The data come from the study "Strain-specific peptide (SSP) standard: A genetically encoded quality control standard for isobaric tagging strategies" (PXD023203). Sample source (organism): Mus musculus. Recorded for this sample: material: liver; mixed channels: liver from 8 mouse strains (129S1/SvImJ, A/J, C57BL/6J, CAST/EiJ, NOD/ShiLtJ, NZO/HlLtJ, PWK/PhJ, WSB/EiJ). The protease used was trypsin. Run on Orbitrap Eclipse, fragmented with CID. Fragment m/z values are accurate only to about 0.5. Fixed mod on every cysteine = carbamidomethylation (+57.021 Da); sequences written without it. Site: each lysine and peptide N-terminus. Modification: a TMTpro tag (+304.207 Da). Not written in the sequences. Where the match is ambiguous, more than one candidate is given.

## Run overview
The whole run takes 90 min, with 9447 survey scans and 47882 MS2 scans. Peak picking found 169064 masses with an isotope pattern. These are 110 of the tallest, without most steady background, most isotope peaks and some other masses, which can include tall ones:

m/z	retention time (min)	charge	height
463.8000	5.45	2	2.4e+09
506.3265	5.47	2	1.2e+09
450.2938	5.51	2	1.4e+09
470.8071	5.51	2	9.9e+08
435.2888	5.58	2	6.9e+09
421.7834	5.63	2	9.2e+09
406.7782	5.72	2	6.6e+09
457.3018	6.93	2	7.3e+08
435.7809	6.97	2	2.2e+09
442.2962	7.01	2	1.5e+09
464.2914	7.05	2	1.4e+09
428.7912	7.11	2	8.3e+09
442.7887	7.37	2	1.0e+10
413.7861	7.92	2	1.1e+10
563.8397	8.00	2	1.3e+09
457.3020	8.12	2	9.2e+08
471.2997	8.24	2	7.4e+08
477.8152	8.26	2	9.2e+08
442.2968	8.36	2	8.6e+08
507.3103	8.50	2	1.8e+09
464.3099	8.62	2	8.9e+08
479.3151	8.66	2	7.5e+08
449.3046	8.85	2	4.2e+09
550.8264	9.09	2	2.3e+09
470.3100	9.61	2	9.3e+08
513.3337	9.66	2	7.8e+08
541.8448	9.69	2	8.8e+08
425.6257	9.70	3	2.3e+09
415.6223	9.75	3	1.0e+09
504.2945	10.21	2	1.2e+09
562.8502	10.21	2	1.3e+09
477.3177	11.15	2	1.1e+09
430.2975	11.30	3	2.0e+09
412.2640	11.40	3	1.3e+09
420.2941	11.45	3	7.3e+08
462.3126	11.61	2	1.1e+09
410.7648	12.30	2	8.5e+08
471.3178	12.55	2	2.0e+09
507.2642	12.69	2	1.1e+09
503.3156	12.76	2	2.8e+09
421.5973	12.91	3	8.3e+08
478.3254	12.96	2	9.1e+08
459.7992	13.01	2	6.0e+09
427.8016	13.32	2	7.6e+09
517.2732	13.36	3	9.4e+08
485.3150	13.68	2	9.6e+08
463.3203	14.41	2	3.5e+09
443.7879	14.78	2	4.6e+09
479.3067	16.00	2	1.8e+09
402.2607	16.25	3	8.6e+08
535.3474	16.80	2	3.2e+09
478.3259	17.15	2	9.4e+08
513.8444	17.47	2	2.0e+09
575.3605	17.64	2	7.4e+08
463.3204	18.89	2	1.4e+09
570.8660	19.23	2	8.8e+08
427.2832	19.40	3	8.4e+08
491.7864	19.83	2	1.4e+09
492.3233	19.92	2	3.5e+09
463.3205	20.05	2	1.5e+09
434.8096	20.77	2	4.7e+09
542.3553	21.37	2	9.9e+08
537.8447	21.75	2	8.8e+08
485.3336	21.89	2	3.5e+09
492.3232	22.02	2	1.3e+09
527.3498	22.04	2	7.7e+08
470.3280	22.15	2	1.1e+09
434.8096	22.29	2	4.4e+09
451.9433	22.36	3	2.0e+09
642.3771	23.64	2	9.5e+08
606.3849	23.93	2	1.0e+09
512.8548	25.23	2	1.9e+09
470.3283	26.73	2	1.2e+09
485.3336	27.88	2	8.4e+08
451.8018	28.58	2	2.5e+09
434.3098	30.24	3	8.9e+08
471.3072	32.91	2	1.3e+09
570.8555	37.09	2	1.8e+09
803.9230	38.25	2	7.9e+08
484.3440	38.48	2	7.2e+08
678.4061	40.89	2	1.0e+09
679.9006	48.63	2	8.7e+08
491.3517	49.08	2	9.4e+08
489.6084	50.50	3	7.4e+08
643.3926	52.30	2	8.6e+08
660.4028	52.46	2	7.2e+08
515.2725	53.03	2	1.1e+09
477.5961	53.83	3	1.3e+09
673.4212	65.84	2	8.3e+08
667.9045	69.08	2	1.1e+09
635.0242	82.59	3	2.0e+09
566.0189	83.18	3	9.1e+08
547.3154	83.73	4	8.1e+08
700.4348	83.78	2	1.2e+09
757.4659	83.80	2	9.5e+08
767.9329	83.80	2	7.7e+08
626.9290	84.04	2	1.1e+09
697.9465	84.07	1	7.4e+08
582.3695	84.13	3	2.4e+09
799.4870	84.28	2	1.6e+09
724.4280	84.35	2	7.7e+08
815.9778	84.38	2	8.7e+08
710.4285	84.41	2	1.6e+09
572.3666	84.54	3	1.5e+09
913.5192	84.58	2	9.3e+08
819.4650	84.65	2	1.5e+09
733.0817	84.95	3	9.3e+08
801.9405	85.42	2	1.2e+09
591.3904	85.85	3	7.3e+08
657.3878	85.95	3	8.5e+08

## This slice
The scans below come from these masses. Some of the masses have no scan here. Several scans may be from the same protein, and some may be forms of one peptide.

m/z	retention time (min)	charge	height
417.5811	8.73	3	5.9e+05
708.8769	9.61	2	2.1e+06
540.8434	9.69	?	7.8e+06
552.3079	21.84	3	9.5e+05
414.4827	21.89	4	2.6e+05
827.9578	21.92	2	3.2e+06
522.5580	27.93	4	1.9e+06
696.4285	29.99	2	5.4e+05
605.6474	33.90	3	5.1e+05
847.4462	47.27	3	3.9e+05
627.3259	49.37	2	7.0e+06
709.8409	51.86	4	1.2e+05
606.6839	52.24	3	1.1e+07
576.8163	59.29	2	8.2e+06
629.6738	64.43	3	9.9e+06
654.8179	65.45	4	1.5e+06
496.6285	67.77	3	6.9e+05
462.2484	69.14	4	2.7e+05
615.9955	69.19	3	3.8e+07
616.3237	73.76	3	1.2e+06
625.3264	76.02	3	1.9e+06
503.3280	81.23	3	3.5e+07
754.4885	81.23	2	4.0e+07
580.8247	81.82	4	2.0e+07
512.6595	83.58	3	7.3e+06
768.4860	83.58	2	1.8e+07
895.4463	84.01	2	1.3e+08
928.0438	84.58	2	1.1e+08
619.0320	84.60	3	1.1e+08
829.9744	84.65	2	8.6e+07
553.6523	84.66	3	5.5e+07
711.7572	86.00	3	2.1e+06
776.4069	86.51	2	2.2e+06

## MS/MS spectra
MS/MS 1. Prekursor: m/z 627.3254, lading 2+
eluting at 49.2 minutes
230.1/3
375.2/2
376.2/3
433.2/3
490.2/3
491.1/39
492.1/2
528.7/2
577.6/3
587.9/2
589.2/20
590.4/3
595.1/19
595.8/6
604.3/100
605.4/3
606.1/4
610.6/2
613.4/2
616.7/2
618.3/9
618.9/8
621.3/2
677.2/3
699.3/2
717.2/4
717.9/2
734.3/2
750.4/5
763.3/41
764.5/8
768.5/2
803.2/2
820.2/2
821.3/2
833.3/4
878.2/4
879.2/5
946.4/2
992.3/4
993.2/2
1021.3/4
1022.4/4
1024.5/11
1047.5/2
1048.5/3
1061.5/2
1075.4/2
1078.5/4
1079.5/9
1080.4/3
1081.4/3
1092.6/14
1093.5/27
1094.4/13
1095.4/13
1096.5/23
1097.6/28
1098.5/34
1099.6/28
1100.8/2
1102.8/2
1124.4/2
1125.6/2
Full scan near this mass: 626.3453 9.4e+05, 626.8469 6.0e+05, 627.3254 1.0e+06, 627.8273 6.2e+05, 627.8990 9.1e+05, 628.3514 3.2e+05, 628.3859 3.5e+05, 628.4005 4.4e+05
Suggested sequence: ADWSS[+27.9949]LSR
Posterior probability: 0.85
Not ruled out: other (0.15)
Labelled peaks:
490.2  y4
763.3  y6
878.2  y7
376.2  b1
491.1  b2
677.2  b3
879.2  b5
992.3  b6
1079.5  b7
1061.5  b7-H2O
618.3  p-H2O++
492.1  b2 M+1
764.5  y6 M+1
993.2  b6 M+1
1080.4  b7 M+1

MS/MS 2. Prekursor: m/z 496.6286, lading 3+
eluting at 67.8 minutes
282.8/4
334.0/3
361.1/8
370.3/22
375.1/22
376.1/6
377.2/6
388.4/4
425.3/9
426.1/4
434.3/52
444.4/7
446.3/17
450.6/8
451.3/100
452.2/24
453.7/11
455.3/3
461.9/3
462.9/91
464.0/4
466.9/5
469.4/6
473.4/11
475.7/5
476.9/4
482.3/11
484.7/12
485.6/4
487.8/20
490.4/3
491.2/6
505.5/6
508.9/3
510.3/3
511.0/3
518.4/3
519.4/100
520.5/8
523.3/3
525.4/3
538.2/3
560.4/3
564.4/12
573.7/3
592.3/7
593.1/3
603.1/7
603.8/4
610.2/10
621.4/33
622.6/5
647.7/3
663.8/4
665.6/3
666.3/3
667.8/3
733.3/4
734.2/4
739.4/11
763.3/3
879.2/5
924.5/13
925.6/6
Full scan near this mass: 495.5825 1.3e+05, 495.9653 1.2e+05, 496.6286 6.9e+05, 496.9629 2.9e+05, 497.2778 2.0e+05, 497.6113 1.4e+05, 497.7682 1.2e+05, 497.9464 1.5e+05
Suggested sequence: ADTFQGLK
Posterior probability: 0.99
Labelled peaks:
451.3  y1
564.4  y2
621.4  y3
375.1  y4++
491.2  b2
592.3  b3
739.4  b4
370.3  b4++
434.3  b5++
924.5  b6
462.9  b6++
519.4  b7++
361.1  b4-H2O++
425.3  b5-H2O++
453.7  b6-H2O++
452.2  y1 M+1
622.6  y3 M+1
925.6  b6 M+1

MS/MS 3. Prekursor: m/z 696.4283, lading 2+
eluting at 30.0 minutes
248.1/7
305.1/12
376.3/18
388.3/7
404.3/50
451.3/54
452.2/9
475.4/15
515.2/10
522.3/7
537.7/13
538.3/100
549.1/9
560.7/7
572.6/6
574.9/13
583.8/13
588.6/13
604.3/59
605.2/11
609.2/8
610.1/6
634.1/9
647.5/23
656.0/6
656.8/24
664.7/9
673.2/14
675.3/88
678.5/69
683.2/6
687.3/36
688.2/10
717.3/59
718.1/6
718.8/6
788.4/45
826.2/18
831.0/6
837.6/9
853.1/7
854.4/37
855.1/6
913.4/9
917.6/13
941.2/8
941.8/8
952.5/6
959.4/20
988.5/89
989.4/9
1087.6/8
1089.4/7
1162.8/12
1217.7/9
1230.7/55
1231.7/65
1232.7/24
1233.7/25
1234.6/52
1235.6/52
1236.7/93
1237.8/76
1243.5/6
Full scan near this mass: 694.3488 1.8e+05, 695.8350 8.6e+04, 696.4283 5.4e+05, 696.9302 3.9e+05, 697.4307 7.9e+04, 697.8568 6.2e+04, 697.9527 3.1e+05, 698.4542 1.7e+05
Suggested sequence: VAELHSK
Posterior probability: 0.98
Labelled peaks:
451.3  y1
538.3  y2
675.3  y3
788.4  y4
917.6  y5
988.5  y6
404.3  b1
475.4  b2
604.3  b3
717.3  b4
854.4  b5
376.3  a1
913.4  a6
687.3  p-H2O++
452.2  y1 M+1
605.2  b3 M+1
718.1  b4 M+1
989.4  y6 M+1

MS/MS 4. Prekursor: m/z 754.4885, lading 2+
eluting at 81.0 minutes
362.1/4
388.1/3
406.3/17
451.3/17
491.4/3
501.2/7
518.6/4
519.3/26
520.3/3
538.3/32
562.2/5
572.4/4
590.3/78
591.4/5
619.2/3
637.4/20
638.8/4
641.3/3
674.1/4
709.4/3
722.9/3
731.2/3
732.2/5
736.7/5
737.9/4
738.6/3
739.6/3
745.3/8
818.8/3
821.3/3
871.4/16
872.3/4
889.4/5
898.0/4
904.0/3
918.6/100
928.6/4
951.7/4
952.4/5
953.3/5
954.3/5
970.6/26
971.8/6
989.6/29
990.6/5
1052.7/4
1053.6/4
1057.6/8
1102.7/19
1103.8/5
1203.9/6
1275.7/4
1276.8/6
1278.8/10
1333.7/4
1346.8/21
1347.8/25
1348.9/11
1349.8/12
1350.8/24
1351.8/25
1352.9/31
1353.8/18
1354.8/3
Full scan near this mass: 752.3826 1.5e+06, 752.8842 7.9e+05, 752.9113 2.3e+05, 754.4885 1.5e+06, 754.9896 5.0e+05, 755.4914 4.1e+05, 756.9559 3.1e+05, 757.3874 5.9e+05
Suggested sequence: TIAPALVSK
Posterior probability: 0.99
Labelled peaks:
451.3  y1
538.3  y2
637.4  y3
918.6  y6
989.6  y7
1102.7  y8
406.3  b1
519.3  b2
590.3  b3
871.4  b6
970.6  b7
1057.6  b8
501.2  b2-H2O
572.4  b3-H2O
491.4  a2
591.4  b3 M+1
872.3  b6 M+1
971.8  b7 M+1
990.6  y7 M+1
1103.8  y8 M+1

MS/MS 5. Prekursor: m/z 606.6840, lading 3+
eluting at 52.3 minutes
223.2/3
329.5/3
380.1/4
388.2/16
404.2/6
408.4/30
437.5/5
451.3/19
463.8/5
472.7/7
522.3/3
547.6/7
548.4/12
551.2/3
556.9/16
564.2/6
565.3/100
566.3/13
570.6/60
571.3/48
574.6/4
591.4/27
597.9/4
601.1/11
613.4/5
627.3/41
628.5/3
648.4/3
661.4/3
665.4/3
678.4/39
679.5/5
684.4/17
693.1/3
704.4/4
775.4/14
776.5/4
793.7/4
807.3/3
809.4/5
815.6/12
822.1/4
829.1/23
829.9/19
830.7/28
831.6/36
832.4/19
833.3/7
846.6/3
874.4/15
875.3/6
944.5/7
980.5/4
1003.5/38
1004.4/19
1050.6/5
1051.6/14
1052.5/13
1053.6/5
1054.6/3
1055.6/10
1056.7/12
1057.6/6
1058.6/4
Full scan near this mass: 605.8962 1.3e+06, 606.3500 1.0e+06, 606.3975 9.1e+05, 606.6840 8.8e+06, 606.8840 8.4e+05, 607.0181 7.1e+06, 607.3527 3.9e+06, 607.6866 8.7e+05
Suggested sequence: GVS[+27.9949]QAVEHINK
Posterior probability: 0.80
Not ruled out: other (0.20)
Labelled peaks:
451.3  y1
565.3  y2
678.4  y3
815.6  y4
408.4  y4++
944.5  y5
472.7  y5++
522.3  y6++
704.4  b4
775.4  b5
388.2  b5++
874.4  b6
1003.5  b7
570.6  b8++
627.3  b9++
684.4  b10++
661.4  y3-NH3
548.4  a3 or y2-NH3
566.3  y2 M+1
776.5  b5 M+1
875.3  b6 M+1
1004.4  b7 M+1

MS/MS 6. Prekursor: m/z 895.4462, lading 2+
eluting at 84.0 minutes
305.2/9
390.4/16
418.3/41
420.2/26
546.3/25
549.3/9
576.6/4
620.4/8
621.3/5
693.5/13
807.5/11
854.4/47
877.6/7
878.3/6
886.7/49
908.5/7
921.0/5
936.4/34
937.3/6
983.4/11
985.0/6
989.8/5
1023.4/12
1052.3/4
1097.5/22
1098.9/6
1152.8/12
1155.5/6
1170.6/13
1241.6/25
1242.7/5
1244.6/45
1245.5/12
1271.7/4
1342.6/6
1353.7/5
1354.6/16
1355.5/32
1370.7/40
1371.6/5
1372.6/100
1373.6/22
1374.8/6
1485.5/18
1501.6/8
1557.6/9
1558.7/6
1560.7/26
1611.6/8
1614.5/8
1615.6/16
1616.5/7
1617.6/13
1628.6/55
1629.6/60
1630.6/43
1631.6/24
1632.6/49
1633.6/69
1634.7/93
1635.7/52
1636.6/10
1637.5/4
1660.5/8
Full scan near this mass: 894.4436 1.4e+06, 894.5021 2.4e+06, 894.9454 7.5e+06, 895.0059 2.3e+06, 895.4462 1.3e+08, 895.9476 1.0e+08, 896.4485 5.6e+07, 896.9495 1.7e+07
Suggested sequence: IQFNESFAEMNR
Posterior probability: 0.99
Labelled peaks:
420.2  y3
549.3  y4
620.4  y5
854.4  y7
983.4  y8
1097.5  y9
1244.6  y10
1372.6  y11
418.3  b1
546.3  b2
693.5  b3
807.5  b4
936.4  b5
1023.4  b6
1170.6  b7
1241.6  b8
1370.7  b9
1615.6  b11
1354.6  y11-H2O
1355.5  y11-NH3
1353.7  b9-NH3
390.4  a1
908.5  a5
886.7  p-H2O++
937.3  b5 M+1
1242.7  b8 M+1
1245.5  y10 M+1
1371.6  b9 M+1
1373.6  y11 M+1
1616.5  b11 M+1

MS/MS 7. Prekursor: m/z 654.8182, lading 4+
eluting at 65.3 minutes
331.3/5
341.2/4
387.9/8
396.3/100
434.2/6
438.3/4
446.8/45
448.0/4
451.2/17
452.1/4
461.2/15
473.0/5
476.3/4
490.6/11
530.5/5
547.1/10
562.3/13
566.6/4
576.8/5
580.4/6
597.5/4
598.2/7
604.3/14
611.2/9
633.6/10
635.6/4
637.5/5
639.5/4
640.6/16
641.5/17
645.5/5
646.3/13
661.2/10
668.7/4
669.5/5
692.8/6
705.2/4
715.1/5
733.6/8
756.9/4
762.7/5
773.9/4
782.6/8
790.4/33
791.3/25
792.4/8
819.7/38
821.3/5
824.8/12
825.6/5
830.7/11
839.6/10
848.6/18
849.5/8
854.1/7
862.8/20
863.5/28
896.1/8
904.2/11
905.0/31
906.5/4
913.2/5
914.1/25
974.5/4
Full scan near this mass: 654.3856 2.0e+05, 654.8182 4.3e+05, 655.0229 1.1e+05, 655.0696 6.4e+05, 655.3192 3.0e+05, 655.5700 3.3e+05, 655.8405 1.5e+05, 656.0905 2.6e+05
Suggested sequence: EAGVEMDDEEDLSTPNEK
Posterior probability: 0.99
Labelled peaks:
451.2  y1
580.4  y2
396.3  y4++
446.8  y5++
604.3  y8++
668.7  y9++
848.6  y12++
914.1  y13++
661.2  b4
790.4  b5
640.6  b9++
819.7  b12++
862.8  b13++
562.3  b3 or y2-H2O
452.1  y1 M+1

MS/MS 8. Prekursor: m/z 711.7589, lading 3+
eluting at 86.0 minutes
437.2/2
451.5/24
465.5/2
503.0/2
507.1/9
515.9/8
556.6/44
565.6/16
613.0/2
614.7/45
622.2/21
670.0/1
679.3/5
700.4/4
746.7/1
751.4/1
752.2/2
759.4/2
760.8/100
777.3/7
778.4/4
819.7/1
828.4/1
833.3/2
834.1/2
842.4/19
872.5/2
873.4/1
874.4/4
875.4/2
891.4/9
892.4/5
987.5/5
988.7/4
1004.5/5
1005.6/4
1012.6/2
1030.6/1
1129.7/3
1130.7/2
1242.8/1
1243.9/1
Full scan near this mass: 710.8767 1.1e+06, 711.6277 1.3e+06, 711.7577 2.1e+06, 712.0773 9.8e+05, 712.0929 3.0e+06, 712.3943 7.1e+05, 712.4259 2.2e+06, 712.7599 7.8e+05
Suggested sequence: PLPFLGTVLNYYK
Posterior probability: 0.99
Labelled peaks:
451.5  y1
614.7  y2
777.3  y3
891.4  y4
1004.5  y5
503.0  y5++
1030.6  b7
515.9  b7++
1129.7  b8
565.6  b8++
1242.8  b9
622.2  b9++
760.8  b11++
842.4  b12++
874.4  y4-NH3
987.5  y5-NH3
507.1  b7-H2O++
556.6  b8-H2O++
778.4  y3 M+1
875.4  y4-NH3 M+1
892.4  y4 M+1
988.7  y5-NH3 M+1
1005.6  y5 M+1
1130.7  b8 M+1

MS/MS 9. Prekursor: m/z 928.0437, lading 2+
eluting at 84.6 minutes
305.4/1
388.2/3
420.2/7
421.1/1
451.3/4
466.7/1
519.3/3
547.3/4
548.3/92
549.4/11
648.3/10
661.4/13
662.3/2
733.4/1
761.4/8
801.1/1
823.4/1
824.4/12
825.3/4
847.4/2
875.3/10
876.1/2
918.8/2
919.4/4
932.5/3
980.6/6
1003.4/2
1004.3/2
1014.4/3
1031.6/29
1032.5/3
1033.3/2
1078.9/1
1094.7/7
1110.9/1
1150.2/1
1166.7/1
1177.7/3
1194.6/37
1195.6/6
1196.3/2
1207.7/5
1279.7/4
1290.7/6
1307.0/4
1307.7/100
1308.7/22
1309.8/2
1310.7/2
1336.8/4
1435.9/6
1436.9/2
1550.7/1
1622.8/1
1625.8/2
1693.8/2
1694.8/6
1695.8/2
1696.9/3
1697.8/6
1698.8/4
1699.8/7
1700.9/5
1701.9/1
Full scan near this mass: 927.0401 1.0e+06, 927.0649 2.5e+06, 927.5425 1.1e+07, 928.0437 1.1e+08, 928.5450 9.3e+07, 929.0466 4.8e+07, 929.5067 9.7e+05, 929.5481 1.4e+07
Suggested sequence: DVELNGVYIPK
Posterior probability: 0.99
Labelled peaks:
451.3  y1
548.3  y2
661.4  y3
824.4  y4
980.6  y6
1094.7  y7
1207.7  y8
1336.8  y9
1435.9  y10
420.2  b1
519.3  b2
648.3  b3
761.4  b4
875.3  b5
932.5  b6
1031.6  b7
1194.6  b8
1307.7  b9
1014.4  b7-NH3
1177.7  b8-NH3
1290.7  b9-NH3
1279.7  a9
421.1  b1 M+1
549.4  y2 M+1
662.3  y3 M+1
825.3  y4 M+1
876.1  b5 M+1
1032.5  b7 M+1
1195.6  b8 M+1
1308.7  b9 M+1
1436.9  y10 M+1

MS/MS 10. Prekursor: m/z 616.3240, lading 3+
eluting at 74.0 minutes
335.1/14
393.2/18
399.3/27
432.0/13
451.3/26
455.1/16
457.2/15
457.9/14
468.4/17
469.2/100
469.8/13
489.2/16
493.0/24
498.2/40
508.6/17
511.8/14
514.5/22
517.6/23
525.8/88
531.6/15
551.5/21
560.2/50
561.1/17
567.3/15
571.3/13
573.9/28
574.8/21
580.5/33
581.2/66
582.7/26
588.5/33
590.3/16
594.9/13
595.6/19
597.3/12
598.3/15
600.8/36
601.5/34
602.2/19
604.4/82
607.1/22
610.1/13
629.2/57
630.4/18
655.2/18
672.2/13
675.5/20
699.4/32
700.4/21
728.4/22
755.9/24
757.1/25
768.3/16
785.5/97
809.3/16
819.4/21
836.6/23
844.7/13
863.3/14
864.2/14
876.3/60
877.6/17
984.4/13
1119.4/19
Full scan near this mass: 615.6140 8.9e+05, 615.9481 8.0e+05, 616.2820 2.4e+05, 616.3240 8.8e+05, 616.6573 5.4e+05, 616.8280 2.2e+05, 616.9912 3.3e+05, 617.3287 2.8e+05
Suggested sequence: LAQSN[+0.9840]GWGVMVSHR
Posterior probability: 0.95
Labelled peaks:
399.3  y3
498.2  y4
629.2  y5
728.4  y6
785.5  y7
393.2  y7++
489.2  b2
819.4  b5
876.3  b6
1119.4  b8
560.2  b8++
675.5  b10++
600.8  b9-H2O++
768.3  b12++ or y7-NH3
630.4  y5 M+1

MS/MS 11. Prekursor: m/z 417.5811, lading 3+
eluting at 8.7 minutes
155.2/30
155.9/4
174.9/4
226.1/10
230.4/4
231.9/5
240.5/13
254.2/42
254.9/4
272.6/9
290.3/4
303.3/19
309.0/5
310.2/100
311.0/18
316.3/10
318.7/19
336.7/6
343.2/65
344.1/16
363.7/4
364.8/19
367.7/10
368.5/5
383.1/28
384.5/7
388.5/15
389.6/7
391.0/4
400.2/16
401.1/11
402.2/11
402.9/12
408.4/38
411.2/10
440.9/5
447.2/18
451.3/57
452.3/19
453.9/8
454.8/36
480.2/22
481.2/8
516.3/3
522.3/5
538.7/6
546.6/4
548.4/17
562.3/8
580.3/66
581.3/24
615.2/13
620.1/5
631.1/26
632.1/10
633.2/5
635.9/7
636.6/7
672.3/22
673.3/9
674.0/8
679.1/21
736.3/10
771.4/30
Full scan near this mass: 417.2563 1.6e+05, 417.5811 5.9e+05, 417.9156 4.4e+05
Suggested sequence: AAPAGVHPAR
Posterior probability: 0.99
Labelled peaks:
343.2  y3
480.2  y4
290.3  y5++
318.7  y6++
402.9  y8++
447.2  b2
615.2  b4
672.3  b5
336.7  b5++
771.4  b6
454.8  b7++
538.7  b9++
516.3  a3
481.2  y4 M+1
673.3  b5 M+1

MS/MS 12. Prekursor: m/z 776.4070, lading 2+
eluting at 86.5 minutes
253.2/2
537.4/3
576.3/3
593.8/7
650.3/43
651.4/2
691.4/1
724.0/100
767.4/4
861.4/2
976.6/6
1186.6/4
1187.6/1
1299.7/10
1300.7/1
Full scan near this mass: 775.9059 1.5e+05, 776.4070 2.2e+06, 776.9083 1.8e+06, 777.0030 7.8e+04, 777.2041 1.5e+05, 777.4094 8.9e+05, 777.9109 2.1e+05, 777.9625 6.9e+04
Suggested sequence: FDFFDPLLFS
Posterior probability: 0.90
Labelled peaks:
253.2  y2
576.3  y5
691.4  y6
861.4  b4
976.6  b5
1186.6  b7
1299.7  b8
767.4  p-H2O++
1187.6  b7 M+1
1300.7  b8 M+1

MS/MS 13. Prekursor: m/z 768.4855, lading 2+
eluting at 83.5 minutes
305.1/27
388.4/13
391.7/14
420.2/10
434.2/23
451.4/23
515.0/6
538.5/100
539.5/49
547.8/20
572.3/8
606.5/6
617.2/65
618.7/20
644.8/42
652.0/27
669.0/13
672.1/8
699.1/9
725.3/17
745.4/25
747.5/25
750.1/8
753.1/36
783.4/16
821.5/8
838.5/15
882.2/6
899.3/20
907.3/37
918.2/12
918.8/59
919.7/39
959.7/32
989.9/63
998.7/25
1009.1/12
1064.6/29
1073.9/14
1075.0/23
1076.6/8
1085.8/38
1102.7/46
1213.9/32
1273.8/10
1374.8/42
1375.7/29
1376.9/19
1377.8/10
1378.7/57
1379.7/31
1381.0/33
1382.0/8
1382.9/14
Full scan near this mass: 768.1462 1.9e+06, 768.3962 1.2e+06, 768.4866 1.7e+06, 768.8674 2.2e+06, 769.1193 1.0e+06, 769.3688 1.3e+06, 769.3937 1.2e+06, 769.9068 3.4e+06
Relative to scan 4, the neutral mass is about 27.99 Da heavier. Shared peaks include scan 4's y1, y2, y6, y7 and y8. Moved by the same mass: scan 4's b1 to 434.2, b3 to 618.7, b7 to 998.7, b8 to 1085.8.
Suggested sequence: T[+27.9949]IAPALVSK
Posterior probability: 0.90
Labelled peaks:
451.4  y1
538.5  y2
821.5  y5
918.8  y6
989.9  y7
1102.7  y8
434.2  b1
618.7  b3
998.7  b7
1085.8  b8
919.7  y6 M+1

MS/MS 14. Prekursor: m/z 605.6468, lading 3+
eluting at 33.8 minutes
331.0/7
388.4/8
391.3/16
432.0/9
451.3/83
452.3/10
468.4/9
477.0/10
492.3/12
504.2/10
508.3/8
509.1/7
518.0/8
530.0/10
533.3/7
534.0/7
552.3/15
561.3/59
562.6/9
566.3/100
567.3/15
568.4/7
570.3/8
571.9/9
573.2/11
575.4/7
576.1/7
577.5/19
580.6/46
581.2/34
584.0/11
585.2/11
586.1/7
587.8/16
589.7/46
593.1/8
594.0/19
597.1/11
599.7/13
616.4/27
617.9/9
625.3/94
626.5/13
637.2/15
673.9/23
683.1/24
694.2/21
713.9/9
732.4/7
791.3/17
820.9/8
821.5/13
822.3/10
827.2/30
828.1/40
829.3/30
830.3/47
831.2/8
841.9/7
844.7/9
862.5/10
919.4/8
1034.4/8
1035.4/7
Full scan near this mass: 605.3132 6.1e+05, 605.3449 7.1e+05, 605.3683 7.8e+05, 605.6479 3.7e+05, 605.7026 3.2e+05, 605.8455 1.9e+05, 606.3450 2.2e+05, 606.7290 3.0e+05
Suggested sequence: DLEEAGDSGADK
Posterior probability: 0.99
Labelled peaks:
451.3  y1
566.3  y2
637.2  y3
694.2  y4
391.3  y5++
477.0  y7++
577.5  y9++
533.3  b2
791.3  b4
862.5  b5
919.4  b6
1034.4  b7
518.0  b7++
561.3  b8++
589.7  b9++
625.3  b10++
683.1  b11++
552.3  b8-H2O++
580.6  b9-H2O++
616.4  b10-H2O++
673.9  b11-H2O++
599.7  p-H2O+++
452.3  y1 M+1
567.3  y2 M+1

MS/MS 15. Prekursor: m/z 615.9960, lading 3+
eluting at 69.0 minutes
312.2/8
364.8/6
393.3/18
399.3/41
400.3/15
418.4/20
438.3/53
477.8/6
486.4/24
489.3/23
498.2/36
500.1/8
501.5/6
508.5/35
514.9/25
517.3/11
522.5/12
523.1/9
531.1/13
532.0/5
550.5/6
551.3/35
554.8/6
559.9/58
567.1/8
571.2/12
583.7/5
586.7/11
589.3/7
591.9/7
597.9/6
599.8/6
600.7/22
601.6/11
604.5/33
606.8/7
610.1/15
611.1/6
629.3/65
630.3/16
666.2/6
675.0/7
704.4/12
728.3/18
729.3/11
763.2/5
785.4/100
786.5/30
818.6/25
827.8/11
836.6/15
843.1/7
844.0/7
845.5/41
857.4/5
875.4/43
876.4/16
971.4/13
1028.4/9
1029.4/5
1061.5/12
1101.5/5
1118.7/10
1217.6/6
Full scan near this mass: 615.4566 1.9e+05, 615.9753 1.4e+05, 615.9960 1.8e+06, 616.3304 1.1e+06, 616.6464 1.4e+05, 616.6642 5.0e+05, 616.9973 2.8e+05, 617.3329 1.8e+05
Relative to scan 10, this peptide measures about 0.98 Da lighter. Shared peaks include that scan's b8++, b10++, y3, y4, y5, y6, y7 and y7++.
Suggested sequence: LAQSNGWGVMVSHR
Posterior probability: 0.99
Labelled peaks:
312.2  y2
399.3  y3
498.2  y4
629.3  y5
728.3  y6
364.8  y6++
785.4  y7
393.3  y7++
971.4  y8
486.4  y8++
1028.4  y9
514.9  y9++
418.4  b1
489.3  b2
704.4  b4
818.6  b5
875.4  b6
438.3  b6++
1061.5  b7
531.1  b7++
1118.7  b8
559.9  b8++
1217.6  b9
675.0  b10++
836.6  b13++
522.5  b7-H2O++
589.3  a3
610.1  p-H2O+++
400.3  y3 M+1
630.3  y5 M+1
729.3  y6 M+1
786.5  y7 M+1
876.4  b6 M+1
1029.4  y9 M+1

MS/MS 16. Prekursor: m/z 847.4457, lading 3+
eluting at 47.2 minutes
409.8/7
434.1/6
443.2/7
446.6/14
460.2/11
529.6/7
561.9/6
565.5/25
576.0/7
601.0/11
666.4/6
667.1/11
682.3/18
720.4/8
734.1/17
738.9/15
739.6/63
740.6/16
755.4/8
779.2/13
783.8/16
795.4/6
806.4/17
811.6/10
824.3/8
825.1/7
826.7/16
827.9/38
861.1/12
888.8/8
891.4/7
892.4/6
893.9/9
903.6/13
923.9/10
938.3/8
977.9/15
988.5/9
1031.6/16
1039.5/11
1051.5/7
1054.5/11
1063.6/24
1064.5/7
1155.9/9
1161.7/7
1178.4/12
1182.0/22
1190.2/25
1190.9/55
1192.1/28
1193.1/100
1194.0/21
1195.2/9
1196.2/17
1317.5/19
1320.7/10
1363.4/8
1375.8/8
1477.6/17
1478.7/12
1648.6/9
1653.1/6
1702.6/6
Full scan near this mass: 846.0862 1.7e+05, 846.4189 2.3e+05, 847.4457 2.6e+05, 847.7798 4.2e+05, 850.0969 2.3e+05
Suggested sequence: ETARPGFEAVDGNPETNK
Posterior probability: 0.99
Labelled peaks:
565.5  y2
666.4  y3
795.4  y4
446.6  y5++
1178.4  y8
1054.5  y17++
682.3  b10++
1648.6  b13
825.1  b13++
938.3  b15++
739.6  y11++ or b11++
988.5  b16++ or y6-H2O
1063.6  y7 or b7
1477.6  y11 or b11

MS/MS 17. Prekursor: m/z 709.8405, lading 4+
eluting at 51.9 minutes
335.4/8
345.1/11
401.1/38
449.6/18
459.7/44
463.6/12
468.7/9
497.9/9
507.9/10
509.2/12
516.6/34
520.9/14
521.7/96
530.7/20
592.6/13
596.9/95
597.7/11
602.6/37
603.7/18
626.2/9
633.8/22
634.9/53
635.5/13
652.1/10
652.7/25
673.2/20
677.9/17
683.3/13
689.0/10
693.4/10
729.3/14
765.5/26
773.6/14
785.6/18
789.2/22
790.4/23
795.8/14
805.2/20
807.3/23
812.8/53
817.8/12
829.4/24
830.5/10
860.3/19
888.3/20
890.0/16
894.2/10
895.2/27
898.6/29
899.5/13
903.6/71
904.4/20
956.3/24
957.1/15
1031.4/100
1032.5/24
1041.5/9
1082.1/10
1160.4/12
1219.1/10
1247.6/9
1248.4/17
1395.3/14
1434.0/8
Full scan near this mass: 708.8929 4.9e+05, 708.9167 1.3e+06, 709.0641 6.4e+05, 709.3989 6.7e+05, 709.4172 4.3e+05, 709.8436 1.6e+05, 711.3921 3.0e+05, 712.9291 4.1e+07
Suggested sequence: YALHHDPQHWSEPEEFQPER
Posterior probability: 0.99
Labelled peaks:
401.1  y3
805.2  y6
1031.4  y8
516.6  y8++
1160.4  y9
1247.6  y10
898.6  y14++
956.3  y15++
683.3  y16+++
790.4  y19+++
789.2  b4
463.6  b5++
1041.5  b6
521.7  b6++
633.8  b8++
795.8  b10++
530.7  b10+++
903.6  b12++
602.6  b12+++
634.9  b13+++
812.8  b17+++
888.3  b19+++
1032.5  y8 M+1

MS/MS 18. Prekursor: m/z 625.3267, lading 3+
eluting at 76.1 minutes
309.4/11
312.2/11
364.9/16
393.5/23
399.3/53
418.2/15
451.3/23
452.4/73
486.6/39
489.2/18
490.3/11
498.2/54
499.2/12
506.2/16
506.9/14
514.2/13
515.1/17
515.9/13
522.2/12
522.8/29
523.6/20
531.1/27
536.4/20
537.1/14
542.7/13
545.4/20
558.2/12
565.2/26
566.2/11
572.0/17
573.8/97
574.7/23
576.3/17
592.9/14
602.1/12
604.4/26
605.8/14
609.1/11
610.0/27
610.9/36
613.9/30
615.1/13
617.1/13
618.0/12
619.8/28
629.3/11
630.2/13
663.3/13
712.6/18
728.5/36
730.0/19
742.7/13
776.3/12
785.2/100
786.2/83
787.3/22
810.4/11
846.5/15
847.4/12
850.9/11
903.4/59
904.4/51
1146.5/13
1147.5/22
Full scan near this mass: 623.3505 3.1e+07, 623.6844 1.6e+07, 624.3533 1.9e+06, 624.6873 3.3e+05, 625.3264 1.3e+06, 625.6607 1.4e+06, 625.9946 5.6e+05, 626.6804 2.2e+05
Relative to scan 15, this peptide measures about 27.99 Da heavier. The peaks in common include scan 15's b2, y2, y3, y4, y6, y7, y7++ and y9++. Moved by the same mass, divided by the ion's charge: that scan's b5 to 846.5, b6 to 903.4, b6++ to 452.4, b7++ to 545.4, b8 to 1146.5.
Suggested sequence: LAQS[+27.9949]NGWGVMVSHR
Posterior probability: 0.85
Not ruled out: other (0.15)
Labelled peaks:
312.2  y2
399.3  y3
498.2  y4
728.5  y6
785.2  y7
393.5  y7++
515.1  y9++
572.0  y10++
418.2  b1
489.2  b2
846.5  b5
903.4  b6
452.4  b6++
545.4  b7++
1146.5  b8
573.8  b8++
486.6  y8++ or y13+++
629.3  y5 or y11++
499.2  y4 M+1

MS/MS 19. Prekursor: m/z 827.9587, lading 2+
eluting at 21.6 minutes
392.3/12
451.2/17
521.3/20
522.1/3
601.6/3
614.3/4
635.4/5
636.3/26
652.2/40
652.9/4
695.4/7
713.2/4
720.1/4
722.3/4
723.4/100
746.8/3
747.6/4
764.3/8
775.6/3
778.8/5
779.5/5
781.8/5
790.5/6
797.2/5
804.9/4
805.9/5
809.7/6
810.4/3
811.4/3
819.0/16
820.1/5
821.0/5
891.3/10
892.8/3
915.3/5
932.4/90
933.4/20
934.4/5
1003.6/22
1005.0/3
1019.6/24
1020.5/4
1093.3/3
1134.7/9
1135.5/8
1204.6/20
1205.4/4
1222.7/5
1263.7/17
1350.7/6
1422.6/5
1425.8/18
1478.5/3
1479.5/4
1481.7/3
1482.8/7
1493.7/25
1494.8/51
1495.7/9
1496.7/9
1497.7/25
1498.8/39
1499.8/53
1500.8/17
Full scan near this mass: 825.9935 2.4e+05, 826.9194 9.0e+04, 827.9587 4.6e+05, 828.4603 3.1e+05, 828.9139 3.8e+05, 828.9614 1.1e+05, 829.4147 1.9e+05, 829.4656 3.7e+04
Suggested sequence: SEMAPAQGQK
Posterior probability: 0.99
Labelled peaks:
451.2  y1
636.3  y3
764.3  y4
932.4  y6
1003.6  y7
1134.7  y8
1263.7  y9
392.3  b1
521.3  b2
652.2  b3
723.4  b4
891.3  b6
1019.6  b7
1204.6  b9
695.4  a4
819.0  p-H2O++
933.4  y6 M+1
1020.5  b7 M+1
1135.5  y8 M+1
1205.4  b9 M+1

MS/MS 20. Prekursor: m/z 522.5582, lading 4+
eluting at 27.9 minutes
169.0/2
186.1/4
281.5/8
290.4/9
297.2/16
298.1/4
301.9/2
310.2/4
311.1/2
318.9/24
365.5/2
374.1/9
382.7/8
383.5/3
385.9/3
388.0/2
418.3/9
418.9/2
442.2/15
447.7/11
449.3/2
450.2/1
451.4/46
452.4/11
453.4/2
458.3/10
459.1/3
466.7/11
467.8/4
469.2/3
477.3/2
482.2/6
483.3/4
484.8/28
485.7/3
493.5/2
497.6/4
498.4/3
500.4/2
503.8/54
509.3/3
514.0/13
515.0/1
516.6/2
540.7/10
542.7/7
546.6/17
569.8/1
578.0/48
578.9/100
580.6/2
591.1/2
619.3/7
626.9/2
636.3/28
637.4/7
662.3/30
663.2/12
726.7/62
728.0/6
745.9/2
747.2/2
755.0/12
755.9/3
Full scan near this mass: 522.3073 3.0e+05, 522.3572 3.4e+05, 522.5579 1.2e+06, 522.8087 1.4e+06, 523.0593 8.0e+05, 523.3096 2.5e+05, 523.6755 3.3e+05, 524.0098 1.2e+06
Suggested sequence: KSEMAPAQGQK
Posterior probability: 0.99
Labelled peaks:
451.4  y1
290.4  y2++
636.3  y3
318.9  y3++
382.7  y4++
418.3  y5++
466.7  y6++
542.7  b4++
578.0  b5++
662.3  b7++
726.7  b8++
755.0  b9++
619.3  y3-NH3
452.4  y1 M+1
637.4  y3 M+1

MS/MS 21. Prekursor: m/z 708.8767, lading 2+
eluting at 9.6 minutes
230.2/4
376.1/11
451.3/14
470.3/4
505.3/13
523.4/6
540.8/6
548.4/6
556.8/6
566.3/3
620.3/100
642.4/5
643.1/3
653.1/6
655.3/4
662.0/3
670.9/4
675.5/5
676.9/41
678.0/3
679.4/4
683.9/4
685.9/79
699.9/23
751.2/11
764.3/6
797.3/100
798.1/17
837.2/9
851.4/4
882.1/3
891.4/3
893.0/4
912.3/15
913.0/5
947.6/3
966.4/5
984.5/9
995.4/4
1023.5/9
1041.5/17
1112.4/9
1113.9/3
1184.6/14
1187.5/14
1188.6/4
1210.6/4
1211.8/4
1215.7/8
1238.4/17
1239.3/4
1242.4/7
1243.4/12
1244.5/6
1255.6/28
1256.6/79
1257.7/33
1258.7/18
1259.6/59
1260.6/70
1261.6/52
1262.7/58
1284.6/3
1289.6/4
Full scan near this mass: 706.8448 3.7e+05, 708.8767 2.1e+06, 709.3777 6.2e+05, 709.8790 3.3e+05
Suggested sequence: AEDGSSS[+27.9949]K
Posterior probability: 0.90
Labelled peaks:
451.3  y1
566.3  y2
653.1  y3
797.3  y5
912.3  y6
1041.5  y7
376.1  b1
505.3  b2
620.3  b3
764.3  b5
851.4  b6
966.4  b7
548.4  y2-H2O
1023.5  y7-H2O
699.9  p-H2O++
798.1  y5 M+1

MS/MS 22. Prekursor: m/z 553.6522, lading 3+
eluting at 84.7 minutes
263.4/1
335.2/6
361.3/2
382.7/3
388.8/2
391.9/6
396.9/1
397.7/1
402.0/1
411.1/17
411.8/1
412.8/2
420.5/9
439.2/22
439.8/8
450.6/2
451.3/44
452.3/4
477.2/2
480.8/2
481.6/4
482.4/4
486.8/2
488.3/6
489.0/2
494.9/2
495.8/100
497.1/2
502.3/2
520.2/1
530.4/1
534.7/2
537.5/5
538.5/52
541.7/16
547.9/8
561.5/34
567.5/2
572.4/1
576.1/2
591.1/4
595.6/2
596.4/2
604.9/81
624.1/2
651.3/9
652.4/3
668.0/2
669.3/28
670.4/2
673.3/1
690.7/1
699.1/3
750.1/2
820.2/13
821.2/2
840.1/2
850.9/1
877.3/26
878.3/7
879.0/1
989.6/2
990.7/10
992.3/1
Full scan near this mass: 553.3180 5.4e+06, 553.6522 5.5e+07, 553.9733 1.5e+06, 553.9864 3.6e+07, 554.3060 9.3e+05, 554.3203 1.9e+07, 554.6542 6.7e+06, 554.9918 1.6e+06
Suggested sequence: DFGPVGIMSK
Posterior probability: 0.99
Labelled peaks:
451.3  y1
538.5  y2
669.3  y3
335.2  y3++
391.9  y4++
420.5  y5++
820.2  b5
877.3  b6
439.2  b6++
990.7  b7
495.8  b7++
561.5  b8++
604.9  b9++
651.3  y3-H2O
411.1  b5++ or y5-H2O++
547.9  p-H2O+++
452.3  y1 M+1
670.4  y3 M+1
821.2  b5 M+1
878.3  b6 M+1

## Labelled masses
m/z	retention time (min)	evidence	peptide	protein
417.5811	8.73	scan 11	AAPAGVHPAR	Atp5f1b
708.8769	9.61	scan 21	AEDGSSS[+27.9949]K	Rrbp1
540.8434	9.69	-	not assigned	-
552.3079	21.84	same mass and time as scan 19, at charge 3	SEMAPAQGQK	Rrbp1
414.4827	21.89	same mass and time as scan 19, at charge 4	SEMAPAQGQK	Rrbp1
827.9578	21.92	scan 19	SEMAPAQGQK	Rrbp1
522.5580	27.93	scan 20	KSEMAPAQGQK	Rrbp1
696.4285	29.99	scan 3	VAELHSK	Rrbp1
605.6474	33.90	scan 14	DLEEAGDSGADK	Gbf1
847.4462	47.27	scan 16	ETARPGFEAVDGNPETNK	Gbf1
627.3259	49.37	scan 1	ADWSS[+27.9949]LSR	Cox4i1
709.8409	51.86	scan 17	YALHHDPQHWSEPEEFQPER	Cyp3a11
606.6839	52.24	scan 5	GVS[+27.9949]QAVEHINK (uncertain)	Eno1, if the peptide is right
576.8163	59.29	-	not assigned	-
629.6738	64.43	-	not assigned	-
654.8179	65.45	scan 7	EAGVEMDDEEDLSTPNEK	Dars1
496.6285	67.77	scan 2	ADTFQGLK	Prelp
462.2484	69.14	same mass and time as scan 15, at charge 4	LAQSNGWGVMVSHR	Eno1 (or a close relative)
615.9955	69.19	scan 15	LAQSNGWGVMVSHR	Eno1 (or a close relative)
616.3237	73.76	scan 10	LAQSN[+0.9840]GWGVMVSHR	Eno1 (or a close relative)
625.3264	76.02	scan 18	LAQS[+27.9949]NGWGVMVSHR	Eno1 (or a close relative)
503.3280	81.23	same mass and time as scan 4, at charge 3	TIAPALVSK	Eno1
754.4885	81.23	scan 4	TIAPALVSK	Eno1
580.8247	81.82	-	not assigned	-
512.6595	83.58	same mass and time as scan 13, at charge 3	T[+27.9949]IAPALVSK	Eno1
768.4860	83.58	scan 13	T[+27.9949]IAPALVSK	Eno1
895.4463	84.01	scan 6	IQFNESFAEMNR	Cox4i1
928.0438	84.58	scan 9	DVELNGVYIPK	Cyp3a11 (or a close relative)
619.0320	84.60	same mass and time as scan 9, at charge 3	DVELNGVYIPK	Cyp3a11 (or a close relative)
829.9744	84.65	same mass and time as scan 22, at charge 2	DFGPVGIMSK	Cyp3a11
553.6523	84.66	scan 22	DFGPVGIMSK	Cyp3a11
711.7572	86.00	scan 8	PLPFLGTVLNYYK	Cyp3a11 (or a close relative)
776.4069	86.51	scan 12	FDFFDPLLFS	Cyp3a11

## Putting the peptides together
- Scans 1 and 6: 2 peptides of Cytochrome c oxidase subunit 4 isoform 1, mitochondrial (Cox4i1, P19783). These scans cover residues 68-75 and 84-95 of its 169 residues.
- Scans 3, 19, 20 and 21: 4 peptides of Ribosome-binding protein 1 (Rrbp1, Q99PL5). These scans cover residues 802-812, 1118-1124 and 1593-1600 of its 1605 residues.
- Scans 4, 10, 13, 15 and 18: 2 peptides of Alpha-enolase (Eno1, P17182). These scans cover residues 72-80 and 359-372 of its 434 residues. 1 of the peptides could also come from a close relative. Scan 5 may belong here too.
- Scans 8, 9, 12, 17 and 22: 5 peptides of Cytochrome P450 3A11 (Cyp3a11, Q64459). These scans cover residues 43-55, 107-116, 213-222, 381-391 and 400-419 of its 504 residues. 2 of the peptides could also come from a close relative.
- Scans 14 and 16: 2 peptides of Golgi-specific brefeldin A-resistance guanine nucleotide exchange factor 1 (Gbf1, Q6DFZ1). These scans cover residues 607-624 and 663-674 of its 1861 residues.